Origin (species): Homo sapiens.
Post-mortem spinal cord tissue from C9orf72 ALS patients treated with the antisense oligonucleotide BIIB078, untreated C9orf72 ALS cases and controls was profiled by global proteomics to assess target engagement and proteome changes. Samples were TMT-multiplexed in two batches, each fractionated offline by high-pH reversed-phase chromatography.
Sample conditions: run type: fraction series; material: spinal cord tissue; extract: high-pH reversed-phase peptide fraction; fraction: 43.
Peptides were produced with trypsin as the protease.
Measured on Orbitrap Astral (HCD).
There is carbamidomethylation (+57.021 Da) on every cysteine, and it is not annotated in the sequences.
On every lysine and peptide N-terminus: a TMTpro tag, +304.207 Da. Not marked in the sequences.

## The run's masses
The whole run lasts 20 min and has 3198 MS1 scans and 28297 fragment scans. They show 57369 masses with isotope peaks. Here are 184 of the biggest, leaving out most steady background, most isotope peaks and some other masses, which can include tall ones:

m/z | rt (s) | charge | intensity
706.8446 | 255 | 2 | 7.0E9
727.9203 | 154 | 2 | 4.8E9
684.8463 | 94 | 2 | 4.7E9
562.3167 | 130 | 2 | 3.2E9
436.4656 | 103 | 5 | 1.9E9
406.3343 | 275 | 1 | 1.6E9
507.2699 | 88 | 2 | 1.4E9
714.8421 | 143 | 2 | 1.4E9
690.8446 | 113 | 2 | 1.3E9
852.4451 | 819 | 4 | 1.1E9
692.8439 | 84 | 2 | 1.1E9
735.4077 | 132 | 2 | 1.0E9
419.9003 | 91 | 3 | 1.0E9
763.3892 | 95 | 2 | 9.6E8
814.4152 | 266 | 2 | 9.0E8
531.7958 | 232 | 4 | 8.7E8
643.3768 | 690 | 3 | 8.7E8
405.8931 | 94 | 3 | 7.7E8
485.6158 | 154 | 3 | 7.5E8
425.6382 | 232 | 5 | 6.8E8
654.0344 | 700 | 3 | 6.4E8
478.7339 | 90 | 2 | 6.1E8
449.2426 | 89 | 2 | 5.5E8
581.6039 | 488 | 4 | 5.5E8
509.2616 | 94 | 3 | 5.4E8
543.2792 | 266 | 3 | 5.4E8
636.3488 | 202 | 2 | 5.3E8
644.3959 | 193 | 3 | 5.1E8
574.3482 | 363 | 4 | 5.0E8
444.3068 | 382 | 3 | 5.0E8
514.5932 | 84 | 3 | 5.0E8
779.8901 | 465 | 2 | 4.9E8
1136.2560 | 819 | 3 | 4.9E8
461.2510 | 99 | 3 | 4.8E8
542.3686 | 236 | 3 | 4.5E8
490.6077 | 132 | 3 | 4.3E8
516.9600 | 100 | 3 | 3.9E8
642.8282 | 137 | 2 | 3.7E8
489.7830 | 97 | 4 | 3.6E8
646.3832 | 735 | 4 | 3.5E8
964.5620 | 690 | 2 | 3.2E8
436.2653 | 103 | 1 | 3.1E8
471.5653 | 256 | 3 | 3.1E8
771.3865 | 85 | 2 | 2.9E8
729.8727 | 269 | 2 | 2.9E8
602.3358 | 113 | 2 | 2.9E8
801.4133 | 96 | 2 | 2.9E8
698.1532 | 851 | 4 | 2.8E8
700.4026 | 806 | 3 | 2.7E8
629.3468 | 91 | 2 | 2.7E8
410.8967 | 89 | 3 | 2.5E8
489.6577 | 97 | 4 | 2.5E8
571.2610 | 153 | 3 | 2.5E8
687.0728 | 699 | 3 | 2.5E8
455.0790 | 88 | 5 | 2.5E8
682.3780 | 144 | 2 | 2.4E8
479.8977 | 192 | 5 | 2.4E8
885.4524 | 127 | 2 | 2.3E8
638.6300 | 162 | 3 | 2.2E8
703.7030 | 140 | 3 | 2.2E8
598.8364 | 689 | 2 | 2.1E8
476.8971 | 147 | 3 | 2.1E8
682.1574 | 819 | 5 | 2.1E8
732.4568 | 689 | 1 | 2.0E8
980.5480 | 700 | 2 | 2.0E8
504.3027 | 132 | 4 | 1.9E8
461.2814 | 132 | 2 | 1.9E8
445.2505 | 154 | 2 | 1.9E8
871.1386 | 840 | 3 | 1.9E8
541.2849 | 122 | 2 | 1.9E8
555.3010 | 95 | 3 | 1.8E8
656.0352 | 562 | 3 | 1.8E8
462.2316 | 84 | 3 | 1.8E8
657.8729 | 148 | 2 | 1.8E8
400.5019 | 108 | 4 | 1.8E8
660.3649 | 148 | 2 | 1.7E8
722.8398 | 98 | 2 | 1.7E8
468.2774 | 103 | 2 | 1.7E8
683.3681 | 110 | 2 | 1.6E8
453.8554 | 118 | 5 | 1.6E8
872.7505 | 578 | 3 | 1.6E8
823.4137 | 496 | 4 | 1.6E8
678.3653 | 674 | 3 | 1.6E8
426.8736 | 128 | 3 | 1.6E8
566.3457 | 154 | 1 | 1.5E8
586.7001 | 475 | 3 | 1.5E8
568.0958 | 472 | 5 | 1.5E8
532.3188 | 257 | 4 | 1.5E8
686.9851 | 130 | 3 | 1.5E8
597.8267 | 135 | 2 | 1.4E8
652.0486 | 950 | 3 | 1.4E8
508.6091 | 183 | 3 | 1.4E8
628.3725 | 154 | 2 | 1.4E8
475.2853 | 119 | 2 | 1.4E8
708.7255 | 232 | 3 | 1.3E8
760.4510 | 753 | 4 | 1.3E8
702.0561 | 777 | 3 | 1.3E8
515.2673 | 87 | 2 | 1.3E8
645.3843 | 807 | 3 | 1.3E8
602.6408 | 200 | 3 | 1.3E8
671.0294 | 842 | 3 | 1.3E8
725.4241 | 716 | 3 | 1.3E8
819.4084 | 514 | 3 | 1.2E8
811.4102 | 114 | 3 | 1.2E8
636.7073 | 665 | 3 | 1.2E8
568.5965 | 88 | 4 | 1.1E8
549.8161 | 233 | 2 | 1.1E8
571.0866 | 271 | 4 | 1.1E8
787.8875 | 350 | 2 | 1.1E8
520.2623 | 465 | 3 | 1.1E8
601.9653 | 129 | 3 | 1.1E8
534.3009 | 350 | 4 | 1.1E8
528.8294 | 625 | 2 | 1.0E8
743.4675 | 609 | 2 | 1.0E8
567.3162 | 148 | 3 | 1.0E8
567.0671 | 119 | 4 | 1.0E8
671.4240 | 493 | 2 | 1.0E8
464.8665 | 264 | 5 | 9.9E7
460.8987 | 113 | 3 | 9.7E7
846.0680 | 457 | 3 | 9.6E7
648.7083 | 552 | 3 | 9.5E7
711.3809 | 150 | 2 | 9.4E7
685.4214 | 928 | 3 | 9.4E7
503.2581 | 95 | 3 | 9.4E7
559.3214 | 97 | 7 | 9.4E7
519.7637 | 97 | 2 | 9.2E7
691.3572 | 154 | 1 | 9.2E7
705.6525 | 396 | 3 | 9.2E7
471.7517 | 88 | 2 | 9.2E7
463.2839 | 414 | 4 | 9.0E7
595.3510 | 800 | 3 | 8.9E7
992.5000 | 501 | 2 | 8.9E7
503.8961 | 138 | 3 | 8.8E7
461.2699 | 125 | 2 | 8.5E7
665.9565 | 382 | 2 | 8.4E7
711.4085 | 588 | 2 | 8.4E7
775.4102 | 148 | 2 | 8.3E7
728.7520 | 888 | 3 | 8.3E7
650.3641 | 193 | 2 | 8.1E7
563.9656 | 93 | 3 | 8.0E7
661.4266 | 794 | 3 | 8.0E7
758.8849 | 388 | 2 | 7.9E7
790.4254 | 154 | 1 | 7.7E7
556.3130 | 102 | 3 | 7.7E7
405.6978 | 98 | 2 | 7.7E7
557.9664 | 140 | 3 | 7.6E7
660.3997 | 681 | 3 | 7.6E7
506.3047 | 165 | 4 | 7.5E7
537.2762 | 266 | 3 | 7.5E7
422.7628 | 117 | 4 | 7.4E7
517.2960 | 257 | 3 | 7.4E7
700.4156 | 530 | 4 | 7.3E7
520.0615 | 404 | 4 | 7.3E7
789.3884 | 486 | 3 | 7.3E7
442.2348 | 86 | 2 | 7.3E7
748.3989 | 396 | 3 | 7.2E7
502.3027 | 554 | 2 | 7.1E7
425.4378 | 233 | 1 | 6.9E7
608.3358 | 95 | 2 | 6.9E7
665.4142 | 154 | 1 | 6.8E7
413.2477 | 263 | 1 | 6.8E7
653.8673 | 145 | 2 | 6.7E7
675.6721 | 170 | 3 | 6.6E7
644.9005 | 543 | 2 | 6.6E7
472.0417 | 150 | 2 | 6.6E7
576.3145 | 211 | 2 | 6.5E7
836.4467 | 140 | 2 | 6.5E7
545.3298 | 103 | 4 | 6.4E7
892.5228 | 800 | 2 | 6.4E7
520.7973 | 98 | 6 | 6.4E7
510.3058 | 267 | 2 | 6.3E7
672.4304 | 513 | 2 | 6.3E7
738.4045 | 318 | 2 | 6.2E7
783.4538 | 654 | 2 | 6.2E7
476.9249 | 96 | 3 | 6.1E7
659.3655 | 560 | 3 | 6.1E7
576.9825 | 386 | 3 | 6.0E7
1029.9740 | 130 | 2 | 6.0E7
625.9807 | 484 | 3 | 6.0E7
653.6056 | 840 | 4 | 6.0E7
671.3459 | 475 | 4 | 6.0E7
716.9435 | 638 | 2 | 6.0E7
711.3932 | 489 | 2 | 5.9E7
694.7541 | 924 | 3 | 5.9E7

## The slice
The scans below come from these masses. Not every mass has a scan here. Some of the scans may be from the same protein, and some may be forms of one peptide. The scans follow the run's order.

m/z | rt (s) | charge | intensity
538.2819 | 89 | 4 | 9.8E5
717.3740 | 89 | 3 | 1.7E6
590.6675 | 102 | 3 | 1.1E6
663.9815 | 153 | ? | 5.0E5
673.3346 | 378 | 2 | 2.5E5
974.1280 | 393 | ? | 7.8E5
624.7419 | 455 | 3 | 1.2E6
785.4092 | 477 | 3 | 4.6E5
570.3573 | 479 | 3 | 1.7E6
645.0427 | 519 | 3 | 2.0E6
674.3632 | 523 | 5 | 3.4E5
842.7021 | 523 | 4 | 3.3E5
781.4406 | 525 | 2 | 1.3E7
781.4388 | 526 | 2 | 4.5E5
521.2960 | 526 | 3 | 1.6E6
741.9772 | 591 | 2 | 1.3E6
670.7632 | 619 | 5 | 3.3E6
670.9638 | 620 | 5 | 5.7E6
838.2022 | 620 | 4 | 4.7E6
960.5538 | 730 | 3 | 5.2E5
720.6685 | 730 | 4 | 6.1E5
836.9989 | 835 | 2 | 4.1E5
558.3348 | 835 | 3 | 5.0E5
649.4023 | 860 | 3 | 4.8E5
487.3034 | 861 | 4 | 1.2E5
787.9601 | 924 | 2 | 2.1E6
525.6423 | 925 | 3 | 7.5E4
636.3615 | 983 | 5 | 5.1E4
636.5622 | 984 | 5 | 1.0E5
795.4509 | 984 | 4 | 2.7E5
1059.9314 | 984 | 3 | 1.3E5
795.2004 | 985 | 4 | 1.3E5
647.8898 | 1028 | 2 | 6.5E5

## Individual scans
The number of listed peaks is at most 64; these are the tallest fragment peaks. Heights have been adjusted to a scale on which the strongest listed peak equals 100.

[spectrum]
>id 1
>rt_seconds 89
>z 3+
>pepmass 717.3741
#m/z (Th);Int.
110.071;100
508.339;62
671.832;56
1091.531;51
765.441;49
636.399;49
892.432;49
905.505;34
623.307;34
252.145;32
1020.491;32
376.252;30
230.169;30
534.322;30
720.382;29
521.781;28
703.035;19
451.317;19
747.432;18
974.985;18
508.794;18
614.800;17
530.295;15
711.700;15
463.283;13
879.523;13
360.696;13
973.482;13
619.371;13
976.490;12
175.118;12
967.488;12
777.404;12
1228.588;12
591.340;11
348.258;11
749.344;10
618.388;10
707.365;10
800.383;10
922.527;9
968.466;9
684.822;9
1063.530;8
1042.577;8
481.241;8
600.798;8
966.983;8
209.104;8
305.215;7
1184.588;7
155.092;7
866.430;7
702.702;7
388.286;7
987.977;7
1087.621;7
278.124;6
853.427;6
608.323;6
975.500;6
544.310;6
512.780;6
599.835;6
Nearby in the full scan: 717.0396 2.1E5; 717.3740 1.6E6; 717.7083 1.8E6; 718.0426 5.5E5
Identified fragments: 451.32 y1 +K, 508.34 y2 +G, 922.53 y5 +REQ(deam), 530.30 y6++ +H, 376.25 b1 +A, 463.28 b2 +S, 534.32 b3 +A, 591.34 b4 +G, 720.38 b5 +E, 777.40 b6 +G, 892.43 b7 +D, 1020.49 b8 +Q, 1091.53 b9 +A, 1228.59 b10 +H, 614.80 b10++, 619.37 y3-H2O, 905.51 y5-NH3, 521.78 y6-NH3++, 707.37 y10-NH3++, 800.38 y12-NH3++, 348.26 a1, 1063.53 a9, 711.70 precursor-NH3+++, 209.10 internal AH, 110.07 imm. H, 305.22 whole tag
First choice: ASAGEGDQAHREQ(deam)GK (90%)

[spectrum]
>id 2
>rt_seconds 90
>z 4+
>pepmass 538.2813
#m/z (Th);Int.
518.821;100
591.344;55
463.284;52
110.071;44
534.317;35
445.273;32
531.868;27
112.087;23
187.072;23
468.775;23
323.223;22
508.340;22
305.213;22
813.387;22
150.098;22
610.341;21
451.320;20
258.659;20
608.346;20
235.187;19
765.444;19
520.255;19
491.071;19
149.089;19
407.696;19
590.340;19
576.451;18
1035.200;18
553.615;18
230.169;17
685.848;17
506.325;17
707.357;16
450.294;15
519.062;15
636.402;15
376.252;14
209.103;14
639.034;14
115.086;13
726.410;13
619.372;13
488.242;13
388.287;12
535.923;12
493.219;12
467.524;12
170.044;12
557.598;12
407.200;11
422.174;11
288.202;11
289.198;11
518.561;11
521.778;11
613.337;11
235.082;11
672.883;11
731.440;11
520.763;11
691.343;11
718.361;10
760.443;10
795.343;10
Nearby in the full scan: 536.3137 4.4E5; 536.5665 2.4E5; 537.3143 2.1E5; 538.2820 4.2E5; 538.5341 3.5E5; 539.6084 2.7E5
The same neutral mass as scan 1, at another charge and at about the same time. A modification may sit on another residue here, which would move the fragments between the two sites. Recurring here: that scan's b1, b2, b3, b4, y1 and y2.
Identified fragments: 451.32 y1 +K, 508.34 y2 +G, 636.40 y3 +Q, 765.44 y4 +E, 376.25 b1 +A, 463.28 b2 +S, 534.32 b3 +A, 591.34 b4 +G, 619.37 y3-NH3, 707.36 y10-NH3++, 445.27 b2-H2O, 506.33 a3, 110.07 imm. H, 112.09 imm. R-NH3, 305.21 whole tag
First choice: ASAGEGDQ(deam)AHREQGK (85%); or something unlisted (15%)

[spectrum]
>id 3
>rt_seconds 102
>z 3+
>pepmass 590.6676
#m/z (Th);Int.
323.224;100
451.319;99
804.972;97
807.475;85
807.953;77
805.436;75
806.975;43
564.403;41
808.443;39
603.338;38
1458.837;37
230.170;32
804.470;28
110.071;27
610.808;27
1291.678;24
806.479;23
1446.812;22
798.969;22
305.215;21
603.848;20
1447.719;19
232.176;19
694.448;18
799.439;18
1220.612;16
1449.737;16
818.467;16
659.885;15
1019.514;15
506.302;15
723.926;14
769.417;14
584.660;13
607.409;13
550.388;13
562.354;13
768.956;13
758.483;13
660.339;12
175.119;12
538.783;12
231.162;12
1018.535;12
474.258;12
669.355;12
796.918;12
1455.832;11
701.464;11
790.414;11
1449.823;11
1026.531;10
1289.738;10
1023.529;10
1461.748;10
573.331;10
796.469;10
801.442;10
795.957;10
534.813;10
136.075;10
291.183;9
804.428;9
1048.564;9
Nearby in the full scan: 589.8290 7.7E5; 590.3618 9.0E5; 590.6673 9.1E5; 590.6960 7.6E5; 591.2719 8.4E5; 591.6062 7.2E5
Identified fragments: 451.32 y1 +K, 550.39 y2 +V, 607.41 y3 +G, 694.45 y4 +S, 231.16 b1++ +R, 818.47 b4 +EVE, 474.26 b5++ +E, 538.78 b6++ +E, 1220.61 b8 +SG, 610.81 b8++, 660.34 b9++ +V, 1291.68 y9-H2O, 573.33 b2-NH3, 801.44 b4-NH3, 584.66 precursor-H2O+++, 305.22 whole tag
First choice: REVEEESGVK (99%)

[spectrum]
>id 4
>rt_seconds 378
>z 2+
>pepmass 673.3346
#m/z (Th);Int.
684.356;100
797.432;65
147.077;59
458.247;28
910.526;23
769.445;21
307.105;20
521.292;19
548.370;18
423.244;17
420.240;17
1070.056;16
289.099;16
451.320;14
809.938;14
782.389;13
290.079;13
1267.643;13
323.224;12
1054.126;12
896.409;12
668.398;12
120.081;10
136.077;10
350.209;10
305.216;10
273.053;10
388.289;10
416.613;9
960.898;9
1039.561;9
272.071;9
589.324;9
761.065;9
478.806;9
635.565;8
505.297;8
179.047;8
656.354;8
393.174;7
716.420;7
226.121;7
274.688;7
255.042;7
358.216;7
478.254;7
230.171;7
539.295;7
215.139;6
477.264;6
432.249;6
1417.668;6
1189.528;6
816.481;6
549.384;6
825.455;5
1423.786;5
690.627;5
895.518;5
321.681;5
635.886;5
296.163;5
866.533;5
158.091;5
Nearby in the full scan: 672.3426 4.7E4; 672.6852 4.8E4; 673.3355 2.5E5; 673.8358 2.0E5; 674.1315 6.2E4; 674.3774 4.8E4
Identified fragments: 147.08 y1 +Q, 307.11 y2 +C, 420.24 b1 +D, 521.29 b2 +T, 684.36 b3 +Y, 797.43 b4 +I, 910.53 b5 +I, 1039.56 b6 +E, 289.10 y2-H2O, 290.08 y2-NH3, 656.35 a3, 769.45 a4, 136.08 imm. Y, 305.22 whole tag
First choice: DTYIIECQ (99%)

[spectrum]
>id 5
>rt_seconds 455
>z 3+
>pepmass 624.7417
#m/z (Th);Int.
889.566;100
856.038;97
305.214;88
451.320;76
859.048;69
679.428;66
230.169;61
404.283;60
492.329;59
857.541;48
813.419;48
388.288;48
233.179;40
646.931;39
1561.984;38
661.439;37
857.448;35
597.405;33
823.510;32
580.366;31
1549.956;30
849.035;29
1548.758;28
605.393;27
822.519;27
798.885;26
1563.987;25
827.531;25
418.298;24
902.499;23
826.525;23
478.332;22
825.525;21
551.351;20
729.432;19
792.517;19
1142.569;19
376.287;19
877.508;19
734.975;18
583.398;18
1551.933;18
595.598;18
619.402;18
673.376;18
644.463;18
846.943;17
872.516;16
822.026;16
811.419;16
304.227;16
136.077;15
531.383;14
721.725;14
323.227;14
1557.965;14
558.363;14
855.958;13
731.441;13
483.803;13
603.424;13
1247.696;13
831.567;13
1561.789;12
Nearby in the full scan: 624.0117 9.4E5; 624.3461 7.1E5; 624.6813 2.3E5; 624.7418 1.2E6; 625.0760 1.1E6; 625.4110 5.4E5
Identified fragments: 451.32 y1 +K, 580.37 y2 +E, 679.43 y3 +V, 792.52 y4 +I, 889.57 y5 +P, 661.44 y6++ +K, 734.98 y7++ +F, 404.28 b1 +V, 551.35 b2 +F, 492.33 b3++ +K, 597.41 b5++ +PI, 646.93 b6++ +V, 376.29 a1, 305.21 whole tag
First choice: VFKPIVEK (99%)

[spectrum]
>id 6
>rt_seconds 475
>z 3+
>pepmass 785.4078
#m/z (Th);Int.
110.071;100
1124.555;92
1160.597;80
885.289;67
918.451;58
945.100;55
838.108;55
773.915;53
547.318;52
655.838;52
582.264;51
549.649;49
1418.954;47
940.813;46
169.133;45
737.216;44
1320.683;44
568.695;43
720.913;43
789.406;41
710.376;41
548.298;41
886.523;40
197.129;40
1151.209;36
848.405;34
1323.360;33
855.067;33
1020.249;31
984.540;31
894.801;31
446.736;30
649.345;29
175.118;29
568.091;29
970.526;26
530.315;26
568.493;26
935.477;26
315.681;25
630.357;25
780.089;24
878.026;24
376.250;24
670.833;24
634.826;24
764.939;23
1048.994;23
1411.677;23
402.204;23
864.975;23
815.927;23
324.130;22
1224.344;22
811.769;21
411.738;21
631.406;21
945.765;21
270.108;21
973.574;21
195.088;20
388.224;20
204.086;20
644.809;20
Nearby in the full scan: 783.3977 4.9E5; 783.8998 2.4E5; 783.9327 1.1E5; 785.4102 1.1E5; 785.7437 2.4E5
Identified fragments: 175.12 y1 +R, 547.32 y5, 848.41 y8 +GED, 1124.56 y10 +YI, 1320.68 y12 +PV, 710.38 y13++ +V, 376.25 b1 +A, 548.30 b3 +GD, 649.35 b4 +T
First choice: AGDTREVPVYIGEDSTIAR selected as M+1 (90%)

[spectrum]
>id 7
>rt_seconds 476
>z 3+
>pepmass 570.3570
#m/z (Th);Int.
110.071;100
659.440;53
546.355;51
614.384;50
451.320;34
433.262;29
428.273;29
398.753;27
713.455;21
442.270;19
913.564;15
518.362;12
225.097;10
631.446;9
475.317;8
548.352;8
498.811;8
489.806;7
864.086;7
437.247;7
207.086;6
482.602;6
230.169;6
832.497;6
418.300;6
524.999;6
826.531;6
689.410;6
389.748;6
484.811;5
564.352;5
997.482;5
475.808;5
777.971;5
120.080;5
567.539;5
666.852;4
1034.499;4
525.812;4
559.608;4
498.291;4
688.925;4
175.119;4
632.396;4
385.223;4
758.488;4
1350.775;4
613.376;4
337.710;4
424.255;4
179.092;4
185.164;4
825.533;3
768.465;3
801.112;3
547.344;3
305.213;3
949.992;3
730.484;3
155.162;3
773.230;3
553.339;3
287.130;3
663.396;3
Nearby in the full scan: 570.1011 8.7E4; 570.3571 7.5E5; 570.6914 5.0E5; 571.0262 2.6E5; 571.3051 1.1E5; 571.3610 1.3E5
Identified fragments: 451.32 y1 +K, 614.38 y2 +Y, 713.46 y3 +V, 826.53 y4 +L, 913.56 y5 +S, 525.81 y6++ +H, 418.30 b1 +L, 475.32 b2 +G, 546.36 b3 +A, 659.44 b4 +I, 398.75 b5++ +H, 442.27 b6++ +S, 498.81 b7++ +L, 548.35 b8++ +V, 389.75 b5-H2O++, 433.26 b6-H2O++, 489.81 b7-H2O++, 518.36 a3, 631.45 a4, 564.35 precursor-H2O+++, 207.09 internal HS-H2O, 225.10 internal HS, 437.25 internal HSLV, 110.07 imm. H, 305.21 whole tag
First choice: LGAIHSLVYK (99%)

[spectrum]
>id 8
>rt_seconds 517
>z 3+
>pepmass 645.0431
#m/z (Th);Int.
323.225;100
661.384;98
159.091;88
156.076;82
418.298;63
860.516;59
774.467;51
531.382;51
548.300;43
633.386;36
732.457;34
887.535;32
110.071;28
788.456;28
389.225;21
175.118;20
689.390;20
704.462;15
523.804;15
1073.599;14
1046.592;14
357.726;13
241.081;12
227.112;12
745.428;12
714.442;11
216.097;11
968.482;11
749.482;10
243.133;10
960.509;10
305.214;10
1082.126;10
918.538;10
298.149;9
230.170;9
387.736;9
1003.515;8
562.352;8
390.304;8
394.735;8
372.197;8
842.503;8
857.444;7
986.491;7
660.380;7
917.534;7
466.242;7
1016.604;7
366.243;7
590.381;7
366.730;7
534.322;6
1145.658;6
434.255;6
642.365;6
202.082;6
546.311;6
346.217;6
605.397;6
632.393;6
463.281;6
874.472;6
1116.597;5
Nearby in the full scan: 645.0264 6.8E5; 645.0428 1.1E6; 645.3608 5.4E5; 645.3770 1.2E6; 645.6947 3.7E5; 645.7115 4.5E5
Identified fragments: 175.12 y1 +R, 434.26 b1 +E, 548.30 b2 +N, 661.38 b3 +L, 774.47 b4 +L, 887.54 b5 +L, 1016.60 b6 +E, 633.39 a3, 305.21 whole tag
First choice: ENLLLEEELRGRR selected as M+2 (90%)

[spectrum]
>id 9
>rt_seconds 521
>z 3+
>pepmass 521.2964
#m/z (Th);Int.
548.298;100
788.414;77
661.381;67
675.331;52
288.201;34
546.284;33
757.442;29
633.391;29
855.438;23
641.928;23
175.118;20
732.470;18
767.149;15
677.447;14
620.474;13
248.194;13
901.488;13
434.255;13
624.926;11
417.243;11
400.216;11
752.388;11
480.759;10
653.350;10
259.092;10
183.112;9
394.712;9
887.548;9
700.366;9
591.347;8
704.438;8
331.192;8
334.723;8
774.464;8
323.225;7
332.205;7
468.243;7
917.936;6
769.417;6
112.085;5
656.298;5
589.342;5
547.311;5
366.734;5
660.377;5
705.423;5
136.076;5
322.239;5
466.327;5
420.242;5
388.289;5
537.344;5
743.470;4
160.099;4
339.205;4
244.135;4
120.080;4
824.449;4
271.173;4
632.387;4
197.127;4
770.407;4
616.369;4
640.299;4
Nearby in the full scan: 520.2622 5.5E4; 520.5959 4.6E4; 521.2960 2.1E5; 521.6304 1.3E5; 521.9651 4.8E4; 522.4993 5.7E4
Identified fragments: 175.12 y1 +R, 288.20 y2 +L, 417.24 y3 +E, 546.28 y4 +E, 675.33 y5 +E, 788.41 y6 +L, 394.71 y6++, 901.49 y7 +L, 434.26 b1 +E, 548.30 b2 +N, 661.38 b3 +L, 774.46 b4 +L, 887.55 b5 +L, 271.17 y2-NH3, 400.22 y3-NH3, 770.41 y6-H2O, 757.44 b4-NH3, 633.39 a3, 259.09 internal EE, 112.09 imm. R-NH3
First choice: ENLLLEEELR (99%)

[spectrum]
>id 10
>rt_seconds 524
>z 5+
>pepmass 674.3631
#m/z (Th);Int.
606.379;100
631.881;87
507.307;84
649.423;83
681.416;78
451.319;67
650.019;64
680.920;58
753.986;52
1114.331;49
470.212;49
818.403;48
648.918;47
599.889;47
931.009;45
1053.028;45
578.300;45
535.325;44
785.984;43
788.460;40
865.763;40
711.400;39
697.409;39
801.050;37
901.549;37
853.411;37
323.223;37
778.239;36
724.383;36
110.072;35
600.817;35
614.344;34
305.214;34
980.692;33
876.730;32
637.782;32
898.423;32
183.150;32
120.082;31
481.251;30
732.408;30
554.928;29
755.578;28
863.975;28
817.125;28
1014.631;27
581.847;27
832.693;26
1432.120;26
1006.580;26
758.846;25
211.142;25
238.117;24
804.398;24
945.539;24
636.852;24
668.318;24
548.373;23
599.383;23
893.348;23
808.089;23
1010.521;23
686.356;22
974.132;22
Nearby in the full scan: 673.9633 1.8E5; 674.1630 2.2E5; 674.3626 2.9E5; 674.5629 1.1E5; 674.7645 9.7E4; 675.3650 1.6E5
Identified fragments: 451.32 y1 +K, 548.37 y2 +P, 581.85 y7++, 680.92 y9++ +VV, 785.98 y11++ +PL, 507.31 b2 +TT, 606.38 b3 +V, 600.82 b8++, 818.40 b12++, 898.42 b13++ +C, 1053.03 b16++ +PLV, 648.92 y9-CH4SO++, 753.99 y11-CH4SO++, 110.07 imm. H, 120.08 imm. F, 305.21 whole tag, 649.42 y9-CH4SO++ iso1, 681.42 y9++ iso1
First choice: TTVPCVTHAGFCCPLVVTM(ox)RPIPK selected as M+2 (75%); or TTVPCVTHAGFCCPLVVTMRP(ox)IPK selected as M+2 (15%)

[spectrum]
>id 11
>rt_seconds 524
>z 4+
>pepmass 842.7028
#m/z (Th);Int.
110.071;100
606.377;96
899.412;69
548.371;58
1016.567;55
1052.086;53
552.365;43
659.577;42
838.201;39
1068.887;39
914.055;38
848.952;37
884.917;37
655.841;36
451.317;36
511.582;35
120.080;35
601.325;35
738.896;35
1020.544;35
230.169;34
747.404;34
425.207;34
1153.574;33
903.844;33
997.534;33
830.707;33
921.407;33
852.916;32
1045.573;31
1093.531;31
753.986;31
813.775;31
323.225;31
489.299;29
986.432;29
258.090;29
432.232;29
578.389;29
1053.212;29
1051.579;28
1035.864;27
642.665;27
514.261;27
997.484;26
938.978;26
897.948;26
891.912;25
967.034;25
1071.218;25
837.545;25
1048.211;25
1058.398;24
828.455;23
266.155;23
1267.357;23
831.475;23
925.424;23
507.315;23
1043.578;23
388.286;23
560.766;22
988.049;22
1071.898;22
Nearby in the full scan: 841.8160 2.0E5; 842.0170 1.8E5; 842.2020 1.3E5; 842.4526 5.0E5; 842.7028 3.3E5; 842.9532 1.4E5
Identified fragments: 451.32 y1 +K, 548.37 y2 +P, 507.32 b2 +TT, 606.38 b3 +V, 489.30 b2-H2O, 1045.57 b7-H2O, 655.84 b10-H2O++, 1093.53 b17-H2O++, 578.39 a3, 110.07 imm. H, 120.08 imm. F
First choice: TTVPCVTHAGFCCPLVVTM(ox)RPIPK selected as M+2 (40%); or TTVPCVTHAGFCCPLVVTMRP(ox)IPK selected as M+2 (10%); or TTVPCVTHAGFCCP(ox)LVVTMRPIPK selected as M+2 (5%); or something unlisted (45%)

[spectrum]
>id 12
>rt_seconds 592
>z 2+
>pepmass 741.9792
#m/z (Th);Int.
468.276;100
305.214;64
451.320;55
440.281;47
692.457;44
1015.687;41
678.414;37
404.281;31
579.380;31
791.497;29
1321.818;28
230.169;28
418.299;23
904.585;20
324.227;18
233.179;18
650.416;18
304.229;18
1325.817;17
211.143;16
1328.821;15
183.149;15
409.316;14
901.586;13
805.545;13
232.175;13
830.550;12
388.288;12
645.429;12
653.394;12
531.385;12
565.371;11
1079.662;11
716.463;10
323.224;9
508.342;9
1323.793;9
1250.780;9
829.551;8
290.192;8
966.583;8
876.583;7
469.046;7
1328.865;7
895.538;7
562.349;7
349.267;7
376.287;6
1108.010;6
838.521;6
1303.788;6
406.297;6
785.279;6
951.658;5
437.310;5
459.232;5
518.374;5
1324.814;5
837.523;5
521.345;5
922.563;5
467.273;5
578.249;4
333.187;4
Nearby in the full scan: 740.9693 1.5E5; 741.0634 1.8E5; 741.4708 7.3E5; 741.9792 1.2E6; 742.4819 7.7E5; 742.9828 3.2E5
Identified fragments: 451.32 y1 +K, 579.38 y2 +Q, 692.46 y3 +L, 805.55 y4 +L, 1015.69 y6 +PL, 508.34 y6++, 468.28 b1 +Y, 678.41 b3 +PL, 791.50 b4 +L, 904.59 b5 +L, 562.35 y2-NH3, 440.28 a1, 650.42 a3, 876.58 a5, 183.15 internal PL-CO, 211.14 internal PL, 324.23 internal PLL, 437.31 internal PLLL, 565.37 internal PLLLQ, 305.21 whole tag
First choice: YPLLLQK (95%)

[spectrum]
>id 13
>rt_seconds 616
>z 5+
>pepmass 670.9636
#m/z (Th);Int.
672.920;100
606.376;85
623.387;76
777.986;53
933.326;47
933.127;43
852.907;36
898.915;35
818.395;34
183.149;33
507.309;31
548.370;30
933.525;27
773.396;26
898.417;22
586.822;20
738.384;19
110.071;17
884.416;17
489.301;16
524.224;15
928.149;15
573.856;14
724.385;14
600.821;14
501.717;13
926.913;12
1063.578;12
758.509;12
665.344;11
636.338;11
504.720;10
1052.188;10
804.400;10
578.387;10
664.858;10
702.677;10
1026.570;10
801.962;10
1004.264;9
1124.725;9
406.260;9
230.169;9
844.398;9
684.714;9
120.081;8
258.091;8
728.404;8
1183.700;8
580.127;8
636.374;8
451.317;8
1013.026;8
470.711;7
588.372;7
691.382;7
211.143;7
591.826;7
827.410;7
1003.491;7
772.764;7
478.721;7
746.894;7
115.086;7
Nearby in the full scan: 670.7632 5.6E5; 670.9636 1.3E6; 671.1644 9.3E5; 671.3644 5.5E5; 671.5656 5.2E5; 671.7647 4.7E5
Identified fragments: 451.32 y1 +K, 548.37 y2 +P, 758.51 y4 +PI, 573.86 y7++ +TMR, 623.39 y8++ +V, 672.92 y9++ +V, 777.99 y11++ +PL, 406.26 b1 +T, 507.31 b2 +T, 606.38 b3 +V, 1063.58 b7, 600.82 b8++ +H, 636.34 b9++ +A, 664.86 b10++ +G, 738.38 b11++ +F, 818.40 b12++ +C, 898.42 b13++ +C, 1003.49 b15++ +PL, 489.30 b2-H2O, 588.37 b3-H2O, 578.39 a3, 183.15 internal PL-CO, 211.14 internal PL, 258.09 internal PC, 110.07 imm. H, 120.08 imm. F, 898.92 b13++ iso1
First choice: TTVPCVTHAGFCCPLVVTMRPIPK selected as M+1 (99%)

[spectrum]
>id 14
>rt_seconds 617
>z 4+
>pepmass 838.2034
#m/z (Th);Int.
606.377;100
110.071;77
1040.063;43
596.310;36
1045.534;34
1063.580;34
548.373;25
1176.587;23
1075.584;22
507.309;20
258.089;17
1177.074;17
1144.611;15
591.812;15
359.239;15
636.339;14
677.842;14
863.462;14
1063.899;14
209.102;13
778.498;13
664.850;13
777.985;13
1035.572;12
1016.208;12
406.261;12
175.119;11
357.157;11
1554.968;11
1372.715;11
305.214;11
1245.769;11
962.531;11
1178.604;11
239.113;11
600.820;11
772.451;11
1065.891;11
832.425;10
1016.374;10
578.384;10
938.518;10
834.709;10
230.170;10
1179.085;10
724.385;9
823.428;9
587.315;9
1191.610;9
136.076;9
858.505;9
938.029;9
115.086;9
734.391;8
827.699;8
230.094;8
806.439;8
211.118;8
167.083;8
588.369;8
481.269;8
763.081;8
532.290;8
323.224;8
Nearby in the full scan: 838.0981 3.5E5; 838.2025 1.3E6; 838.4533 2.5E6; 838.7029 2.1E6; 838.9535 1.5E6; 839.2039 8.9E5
Identified fragments: 548.37 y2 +PK, 1245.77 y8, 1554.97 y11 +PLV, 777.99 y11++, 938.03 y13++ +CC, 1040.06 y15++ +GF, 1075.58 y16++ +A, 763.08 y17+++ +H, 1372.72 y21++, 406.26 b1 +T, 507.31 b2 +T, 606.38 b3 +V, 863.46 b5 +PC, 962.53 b6 +V, 1063.58 b7 +T, 600.82 b8++ +H, 636.34 b9++ +A, 664.85 b10++ +G, 588.37 b3-H2O, 591.81 b8-H2O++, 578.38 a3, 209.10 internal HA, 211.12 internal TH-CO, 230.09 internal PC-CO, 239.11 internal TH, 258.09 internal PC, 357.16 internal VPC, 110.07 imm. H, 305.21 whole tag
First choice: TTVPCVTHAGFCCPLVVTMRPIPK (99%)

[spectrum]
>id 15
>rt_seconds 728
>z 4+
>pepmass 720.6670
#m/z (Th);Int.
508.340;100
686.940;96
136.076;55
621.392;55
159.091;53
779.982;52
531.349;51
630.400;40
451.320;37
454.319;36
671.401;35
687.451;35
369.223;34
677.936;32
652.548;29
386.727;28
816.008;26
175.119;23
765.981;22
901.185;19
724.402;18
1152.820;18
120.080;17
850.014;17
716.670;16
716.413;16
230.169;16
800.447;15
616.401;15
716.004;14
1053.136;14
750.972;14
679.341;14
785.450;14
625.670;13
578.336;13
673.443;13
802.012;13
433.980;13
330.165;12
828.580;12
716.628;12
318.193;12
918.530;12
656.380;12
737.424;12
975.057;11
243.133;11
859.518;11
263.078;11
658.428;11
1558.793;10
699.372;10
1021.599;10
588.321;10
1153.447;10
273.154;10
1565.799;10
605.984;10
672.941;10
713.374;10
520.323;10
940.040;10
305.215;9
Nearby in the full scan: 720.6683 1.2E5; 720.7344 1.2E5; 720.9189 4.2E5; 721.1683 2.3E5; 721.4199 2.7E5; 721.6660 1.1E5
Identified fragments: 451.32 y1 +K, 508.34 y2 +G, 671.40 y3 +Y, 800.45 y4 +E, 454.32 b3++ +GKL, 531.35 b5++ +PG, 630.40 b7++ +PT, 686.94 b8++ +L, 779.98 b9++ +W, 621.39 b7-H2O++, 677.94 b8-H2O++, 850.01 b11-H2O++, 975.06 b13-H2O++, 716.41 precursor-NH3++++, 243.13 internal LE, 330.17 internal SLE, 136.08 imm. Y, 159.09 imm. W, 305.22 whole tag, 716.67 precursor-NH3++++ iso1
First choice: GKLPGPTLWASYSLEYGK (99%)

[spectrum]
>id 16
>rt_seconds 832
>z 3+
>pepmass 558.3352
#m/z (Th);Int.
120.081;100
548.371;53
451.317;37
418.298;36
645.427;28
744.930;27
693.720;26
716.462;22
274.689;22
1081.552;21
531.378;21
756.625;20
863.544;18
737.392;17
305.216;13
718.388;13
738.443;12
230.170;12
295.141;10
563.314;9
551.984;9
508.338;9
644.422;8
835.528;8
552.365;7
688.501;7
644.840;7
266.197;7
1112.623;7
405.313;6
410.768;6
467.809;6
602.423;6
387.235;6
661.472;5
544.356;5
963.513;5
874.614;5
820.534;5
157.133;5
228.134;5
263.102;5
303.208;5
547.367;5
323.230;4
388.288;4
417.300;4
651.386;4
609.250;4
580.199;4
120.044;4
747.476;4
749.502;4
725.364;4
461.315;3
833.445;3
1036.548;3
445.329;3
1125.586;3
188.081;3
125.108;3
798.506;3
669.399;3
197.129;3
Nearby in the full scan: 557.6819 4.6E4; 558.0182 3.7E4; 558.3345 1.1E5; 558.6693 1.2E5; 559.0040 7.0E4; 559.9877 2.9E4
Identified fragments: 451.32 y1 +K, 548.37 y2 +P, 274.69 y2++, 418.30 b1 +L, 531.38 b2 +L, 645.43 b3 +N, 716.46 b4 +A, 1125.59 y7-NH3, 228.13 internal LN, 263.10 internal FD, 295.14 internal FF, 120.08 imm. F, 305.22 whole tag
First choice: LLNAFFDPK (99%)

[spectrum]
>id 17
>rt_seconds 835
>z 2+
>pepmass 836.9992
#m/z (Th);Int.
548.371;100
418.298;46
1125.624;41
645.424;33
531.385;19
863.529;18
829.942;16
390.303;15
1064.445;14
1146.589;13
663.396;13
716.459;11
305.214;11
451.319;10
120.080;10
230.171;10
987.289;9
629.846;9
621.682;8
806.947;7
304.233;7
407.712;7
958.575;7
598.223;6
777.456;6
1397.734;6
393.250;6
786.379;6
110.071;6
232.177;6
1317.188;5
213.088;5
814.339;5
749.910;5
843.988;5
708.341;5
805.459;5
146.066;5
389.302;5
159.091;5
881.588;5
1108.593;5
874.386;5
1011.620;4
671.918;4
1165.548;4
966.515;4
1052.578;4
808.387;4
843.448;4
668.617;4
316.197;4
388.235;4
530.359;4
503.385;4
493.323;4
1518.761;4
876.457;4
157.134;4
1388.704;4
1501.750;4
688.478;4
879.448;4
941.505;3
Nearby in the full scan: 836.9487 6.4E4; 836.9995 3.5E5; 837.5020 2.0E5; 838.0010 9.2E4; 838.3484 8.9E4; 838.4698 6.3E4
Same neutral mass as scan 16, in a different charge state and at about the same time. The peaks in common include that scan's b1, b2, b3, b4, y1 and y2.
Identified fragments: 451.32 y1 +K, 548.37 y2 +P, 663.40 y3 +D, 418.30 b1 +L, 531.39 b2 +L, 645.42 b3 +N, 716.46 b4 +A, 863.53 b5 +F, 1125.62 b7 +FD, 530.36 y2-H2O, 1108.59 b7-NH3, 390.30 a1, 503.39 a2, 213.09 internal DP, 120.08 imm. F, 305.21 whole tag
First choice: LLNAFFDPK (99%)

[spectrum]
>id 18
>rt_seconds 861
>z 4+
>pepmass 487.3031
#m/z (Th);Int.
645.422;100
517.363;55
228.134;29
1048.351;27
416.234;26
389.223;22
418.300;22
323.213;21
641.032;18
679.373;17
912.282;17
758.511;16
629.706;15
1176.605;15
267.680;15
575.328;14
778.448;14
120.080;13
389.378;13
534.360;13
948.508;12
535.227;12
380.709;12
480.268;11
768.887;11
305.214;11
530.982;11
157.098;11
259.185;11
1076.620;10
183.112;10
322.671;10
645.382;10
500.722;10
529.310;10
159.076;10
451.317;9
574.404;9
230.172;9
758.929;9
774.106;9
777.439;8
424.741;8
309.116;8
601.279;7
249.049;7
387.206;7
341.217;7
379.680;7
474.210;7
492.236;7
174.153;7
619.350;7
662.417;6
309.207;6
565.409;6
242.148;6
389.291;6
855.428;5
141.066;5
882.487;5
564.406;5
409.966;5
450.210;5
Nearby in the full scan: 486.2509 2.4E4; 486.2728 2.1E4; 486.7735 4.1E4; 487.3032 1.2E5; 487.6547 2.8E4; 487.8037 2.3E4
Identified fragments: 451.32 y1 +K, 534.36 y2 +T(-h2o), 267.68 y2++, 662.42 y3 +Q, 777.44 y4 +D, 389.22 y4++, 424.74 y5++ +A, 418.30 b1 +I, 517.36 b2 +V, 645.42 b3 +Q, 758.51 b4 +L, 645.38 y3-NH3, 380.71 y4-NH3++, 416.23 y5-NH3++, 228.13 internal AGV, 242.15 internal LAG, 341.22 internal VQL, 305.21 whole tag
First choice: IVQLLAGVADQT(-h2o)K (90%)

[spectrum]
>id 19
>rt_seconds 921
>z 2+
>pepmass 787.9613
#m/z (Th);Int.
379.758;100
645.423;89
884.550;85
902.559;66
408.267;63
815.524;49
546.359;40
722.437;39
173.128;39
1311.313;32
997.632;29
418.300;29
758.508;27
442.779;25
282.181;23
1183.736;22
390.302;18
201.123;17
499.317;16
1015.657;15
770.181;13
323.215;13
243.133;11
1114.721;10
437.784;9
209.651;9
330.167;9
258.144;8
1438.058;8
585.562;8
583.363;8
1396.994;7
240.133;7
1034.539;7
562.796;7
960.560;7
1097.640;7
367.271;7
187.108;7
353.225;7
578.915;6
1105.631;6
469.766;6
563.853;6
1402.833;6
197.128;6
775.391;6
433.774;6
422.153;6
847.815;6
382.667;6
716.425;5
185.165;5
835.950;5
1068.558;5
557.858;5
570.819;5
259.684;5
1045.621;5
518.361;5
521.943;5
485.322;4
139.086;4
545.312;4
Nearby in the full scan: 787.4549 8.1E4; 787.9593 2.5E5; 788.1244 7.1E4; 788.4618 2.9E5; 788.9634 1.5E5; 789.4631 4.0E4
Identified fragments: 187.11 y2 +PA, 418.30 b1 +L, 546.36 b2 +Q, 645.42 b3 +V, 758.51 b4 +L, 1105.63 b7 +M(ox)AE, 282.18 y3-H2O, 390.30 a1, 518.36 a2
First choice: LQVLM(ox)AEGLLPA (99%)

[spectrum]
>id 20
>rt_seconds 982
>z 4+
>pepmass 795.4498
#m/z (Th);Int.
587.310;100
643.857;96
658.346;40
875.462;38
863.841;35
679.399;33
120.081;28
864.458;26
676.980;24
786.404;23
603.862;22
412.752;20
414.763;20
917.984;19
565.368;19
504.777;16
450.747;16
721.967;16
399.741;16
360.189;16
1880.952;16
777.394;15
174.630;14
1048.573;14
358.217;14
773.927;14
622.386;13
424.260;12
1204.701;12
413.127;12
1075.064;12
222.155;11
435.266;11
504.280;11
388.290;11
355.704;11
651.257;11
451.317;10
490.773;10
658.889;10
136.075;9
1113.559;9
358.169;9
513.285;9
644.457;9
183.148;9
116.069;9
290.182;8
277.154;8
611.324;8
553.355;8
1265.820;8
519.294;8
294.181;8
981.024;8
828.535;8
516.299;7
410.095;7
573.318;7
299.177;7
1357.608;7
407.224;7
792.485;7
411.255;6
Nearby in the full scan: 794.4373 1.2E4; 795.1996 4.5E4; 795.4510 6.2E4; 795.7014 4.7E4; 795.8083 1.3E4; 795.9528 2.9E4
Identified fragments: 451.32 y1 +K, 565.37 y2 +N, 622.39 y3 +G, 679.40 y4 +G, 792.49 y5 +L, 553.36 y8++ +LVT, 658.89 y10++ +NP, 658.35 b3 +ESH, 587.31 b8++, 643.86 b9++ +I, 773.93 b11++ +LF, 504.78 b7-H2O++, 411.26 internal PLVT, 120.08 imm. F
First choice: ESHPATVFILFSDLNPLVTLGGNK selected as M+1 (90%)

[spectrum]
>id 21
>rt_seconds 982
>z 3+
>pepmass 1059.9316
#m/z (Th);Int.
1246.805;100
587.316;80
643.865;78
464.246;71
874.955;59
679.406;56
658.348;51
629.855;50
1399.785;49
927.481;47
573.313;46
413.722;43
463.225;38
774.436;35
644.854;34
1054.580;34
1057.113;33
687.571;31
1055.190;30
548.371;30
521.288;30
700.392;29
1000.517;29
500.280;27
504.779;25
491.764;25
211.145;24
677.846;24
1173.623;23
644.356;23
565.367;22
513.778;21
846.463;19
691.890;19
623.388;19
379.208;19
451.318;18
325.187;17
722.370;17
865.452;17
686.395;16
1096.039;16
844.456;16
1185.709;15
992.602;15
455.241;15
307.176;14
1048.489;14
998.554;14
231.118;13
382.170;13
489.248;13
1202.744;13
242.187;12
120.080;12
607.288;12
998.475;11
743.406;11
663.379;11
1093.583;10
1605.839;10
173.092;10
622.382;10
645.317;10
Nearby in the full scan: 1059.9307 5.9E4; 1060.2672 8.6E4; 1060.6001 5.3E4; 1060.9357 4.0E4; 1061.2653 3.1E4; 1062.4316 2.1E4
Identified fragments: 451.32 y1 +K, 565.37 y2 +N, 622.38 y3 +G, 679.41 y4 +G, 992.60 y7 +VTL, 1202.74 y9 +PL, 521.29 b2 +ES, 658.35 b3 +H, 413.72 b5++ +PA, 927.48 b6 +T, 464.25 b6++, 513.78 b7++ +V, 1173.62 b8 +F, 587.32 b8++, 643.87 b9++ +I, 1399.79 b10 +L, 700.39 b10++, 874.96 b13++ +FSD, 1093.58 b17++, 1185.71 y9-NH3, 455.24 b6-H2O++, 504.78 b7-H2O++, 173.09 internal AT, 211.15 internal PL, 325.19 internal LNP, 120.08 imm. F
First choice: ESHPATVFILFSDLNPLVTLGGNK (99%)

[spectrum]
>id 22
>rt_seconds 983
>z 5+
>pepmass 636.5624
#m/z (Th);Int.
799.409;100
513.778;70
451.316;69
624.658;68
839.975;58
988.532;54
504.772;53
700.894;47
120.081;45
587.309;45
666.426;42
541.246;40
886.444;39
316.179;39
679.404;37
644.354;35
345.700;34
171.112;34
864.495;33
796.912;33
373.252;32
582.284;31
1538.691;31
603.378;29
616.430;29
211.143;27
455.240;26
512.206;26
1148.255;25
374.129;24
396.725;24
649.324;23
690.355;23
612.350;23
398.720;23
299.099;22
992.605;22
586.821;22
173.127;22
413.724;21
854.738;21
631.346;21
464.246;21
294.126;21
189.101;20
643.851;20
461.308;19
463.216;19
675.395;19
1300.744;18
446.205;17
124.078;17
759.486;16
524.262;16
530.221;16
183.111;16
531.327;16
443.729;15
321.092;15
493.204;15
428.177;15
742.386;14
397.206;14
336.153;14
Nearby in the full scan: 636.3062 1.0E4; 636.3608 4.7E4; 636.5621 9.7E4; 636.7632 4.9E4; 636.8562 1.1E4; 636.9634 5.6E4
Identified fragments: 451.32 y1 +K, 679.40 y4 +GGN, 992.61 y7 +VTL, 413.72 b5++, 464.25 b6++ +T, 513.78 b7++ +V, 587.31 b8++ +F, 643.85 b9++ +I, 988.53 b15++, 455.24 b6-H2O++, 504.77 b7-H2O++, 463.22 internal LFSD, 120.08 imm. F, 644.35 b9++ iso1
First choice: ESHPATVFILFSDLNPLVTLGGNK selected as M+1 (90%)

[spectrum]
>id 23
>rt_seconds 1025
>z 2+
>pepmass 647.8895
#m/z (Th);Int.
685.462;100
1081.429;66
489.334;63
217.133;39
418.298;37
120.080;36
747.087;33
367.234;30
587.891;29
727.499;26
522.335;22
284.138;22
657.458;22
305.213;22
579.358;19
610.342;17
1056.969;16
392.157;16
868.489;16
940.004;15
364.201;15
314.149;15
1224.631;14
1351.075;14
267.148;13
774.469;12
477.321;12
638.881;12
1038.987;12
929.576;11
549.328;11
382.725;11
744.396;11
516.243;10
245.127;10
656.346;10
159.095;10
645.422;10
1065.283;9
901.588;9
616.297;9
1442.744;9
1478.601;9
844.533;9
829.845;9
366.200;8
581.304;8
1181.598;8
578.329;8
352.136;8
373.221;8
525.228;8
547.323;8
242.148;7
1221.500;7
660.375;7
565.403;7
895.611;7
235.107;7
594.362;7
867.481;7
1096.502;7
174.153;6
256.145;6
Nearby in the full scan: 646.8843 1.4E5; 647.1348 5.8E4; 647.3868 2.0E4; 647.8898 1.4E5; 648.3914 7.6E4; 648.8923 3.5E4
Identified fragments: 366.20 y3 +FSL, 418.30 b1 +L, 489.33 b2 +A, 685.46 b4 +PV, 929.58 b6 +PF, 657.46 a4, 638.88 precursor-H2O++, 120.08 imm. F, 305.21 whole tag
First choice: LAPVPFFSL (95%)

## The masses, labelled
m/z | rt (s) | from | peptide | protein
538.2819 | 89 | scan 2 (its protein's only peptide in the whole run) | ASAGEGDQ(deam)AHREQGK | SYNM (rests on one peptide)
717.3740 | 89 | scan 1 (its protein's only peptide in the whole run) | ASAGEGDQAHREQ(deam)GK | SYNM (rests on one peptide)
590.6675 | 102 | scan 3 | REVEEESGVK | NUDT12
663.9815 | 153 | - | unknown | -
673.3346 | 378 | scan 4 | DTYIIECQ | RTCA
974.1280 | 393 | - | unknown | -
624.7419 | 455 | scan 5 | VFKPIVEK | RTCA
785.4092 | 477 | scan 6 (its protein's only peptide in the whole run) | AGDTREVPVYIGEDSTIAR selected as M+1 | SYNM (rests on one peptide)
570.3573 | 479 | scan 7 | LGAIHSLVYK | OPHN1
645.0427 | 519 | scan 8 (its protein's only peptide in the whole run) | ENLLLEEELRGRR selected as M+2 | SYNM (rests on one peptide)
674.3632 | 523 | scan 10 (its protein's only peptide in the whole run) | TTVPCVTHAGFCCPLVVTM(ox)RPIPK selected as M+2 (site uncertain) | DGLUCY (rests on one peptide)
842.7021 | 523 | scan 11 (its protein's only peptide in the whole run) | TTVPCVTHAGFCCPLVVTM(ox)RPIPK selected as M+2 (only a guess) | DGLUCY, if the peptide is right (rests on one peptide)
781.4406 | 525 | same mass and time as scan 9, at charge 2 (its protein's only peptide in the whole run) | ENLLLEEELR | SYNM (rests on one peptide)
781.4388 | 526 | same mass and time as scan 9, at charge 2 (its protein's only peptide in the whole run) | ENLLLEEELR | SYNM (rests on one peptide)
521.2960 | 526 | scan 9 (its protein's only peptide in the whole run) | ENLLLEEELR | SYNM (rests on one peptide)
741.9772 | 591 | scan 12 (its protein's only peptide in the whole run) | YPLLLQK | ARHGEF37 (rests on one peptide)
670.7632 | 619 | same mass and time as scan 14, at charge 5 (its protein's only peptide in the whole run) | TTVPCVTHAGFCCPLVVTMRPIPK | DGLUCY (rests on one peptide)
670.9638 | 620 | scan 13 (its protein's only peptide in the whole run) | TTVPCVTHAGFCCPLVVTMRPIPK selected as M+1 | DGLUCY (rests on one peptide)
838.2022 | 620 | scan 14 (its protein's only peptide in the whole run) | TTVPCVTHAGFCCPLVVTMRPIPK | DGLUCY (rests on one peptide)
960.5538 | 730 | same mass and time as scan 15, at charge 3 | GKLPGPTLWASYSLEYGK | APRT
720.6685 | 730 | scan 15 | GKLPGPTLWASYSLEYGK | APRT
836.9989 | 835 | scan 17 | LLNAFFDPK | OPHN1
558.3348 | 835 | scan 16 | LLNAFFDPK | OPHN1
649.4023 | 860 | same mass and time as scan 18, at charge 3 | IVQLLAGVADQT(-h2o)K | SLC25A12
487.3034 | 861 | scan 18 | IVQLLAGVADQT(-h2o)K | SLC25A12
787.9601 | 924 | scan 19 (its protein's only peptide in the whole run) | LQVLM(ox)AEGLLPA | SMG5 (rests on one peptide)
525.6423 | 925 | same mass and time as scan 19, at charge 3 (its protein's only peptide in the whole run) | LQVLM(ox)AEGLLPA | SMG5 (rests on one peptide)
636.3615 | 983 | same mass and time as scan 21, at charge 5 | ESHPATVFILFSDLNPLVTLGGNK | NUDT12
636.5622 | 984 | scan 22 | ESHPATVFILFSDLNPLVTLGGNK selected as M+1 | NUDT12
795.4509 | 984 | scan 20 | ESHPATVFILFSDLNPLVTLGGNK selected as M+1 | NUDT12
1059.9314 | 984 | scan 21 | ESHPATVFILFSDLNPLVTLGGNK | NUDT12
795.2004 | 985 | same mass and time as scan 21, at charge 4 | ESHPATVFILFSDLNPLVTLGGNK | NUDT12
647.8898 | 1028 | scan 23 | LAPVPFFSL | APRT

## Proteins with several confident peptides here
- Scans 1, 2, 6, 8 and 9: 4 peptides of Synemin (SYNM, O15061). These scans cover residues 35-47, 451-469 and 1507-1521 of its 1565 residues.
- Scans 3, 20, 21 and 22: 2 peptides of NAD-capped RNA hydrolase NUDT12 (NUDT12, Q9BQG2). These scans cover residues 143-166 and 369-378 of its 462 residues.
- Scans 4 and 5: 2 peptides of RNA 3'-terminal phosphate cyclase (RTCA, O00442). These scans cover residues 139-146 and 350-357 of its 366 residues.
- Scans 7, 16 and 17: 2 peptides of Oligophrenin-1 (OPHN1, O60890). These scans cover residues 420-428 and 482-491 of its 802 residues.
- Scans 15 and 23: 2 peptides of Adenine phosphoribosyltransferase (APRT, P07741). These scans cover residues 90-107 and 168-176 of its 180 residues.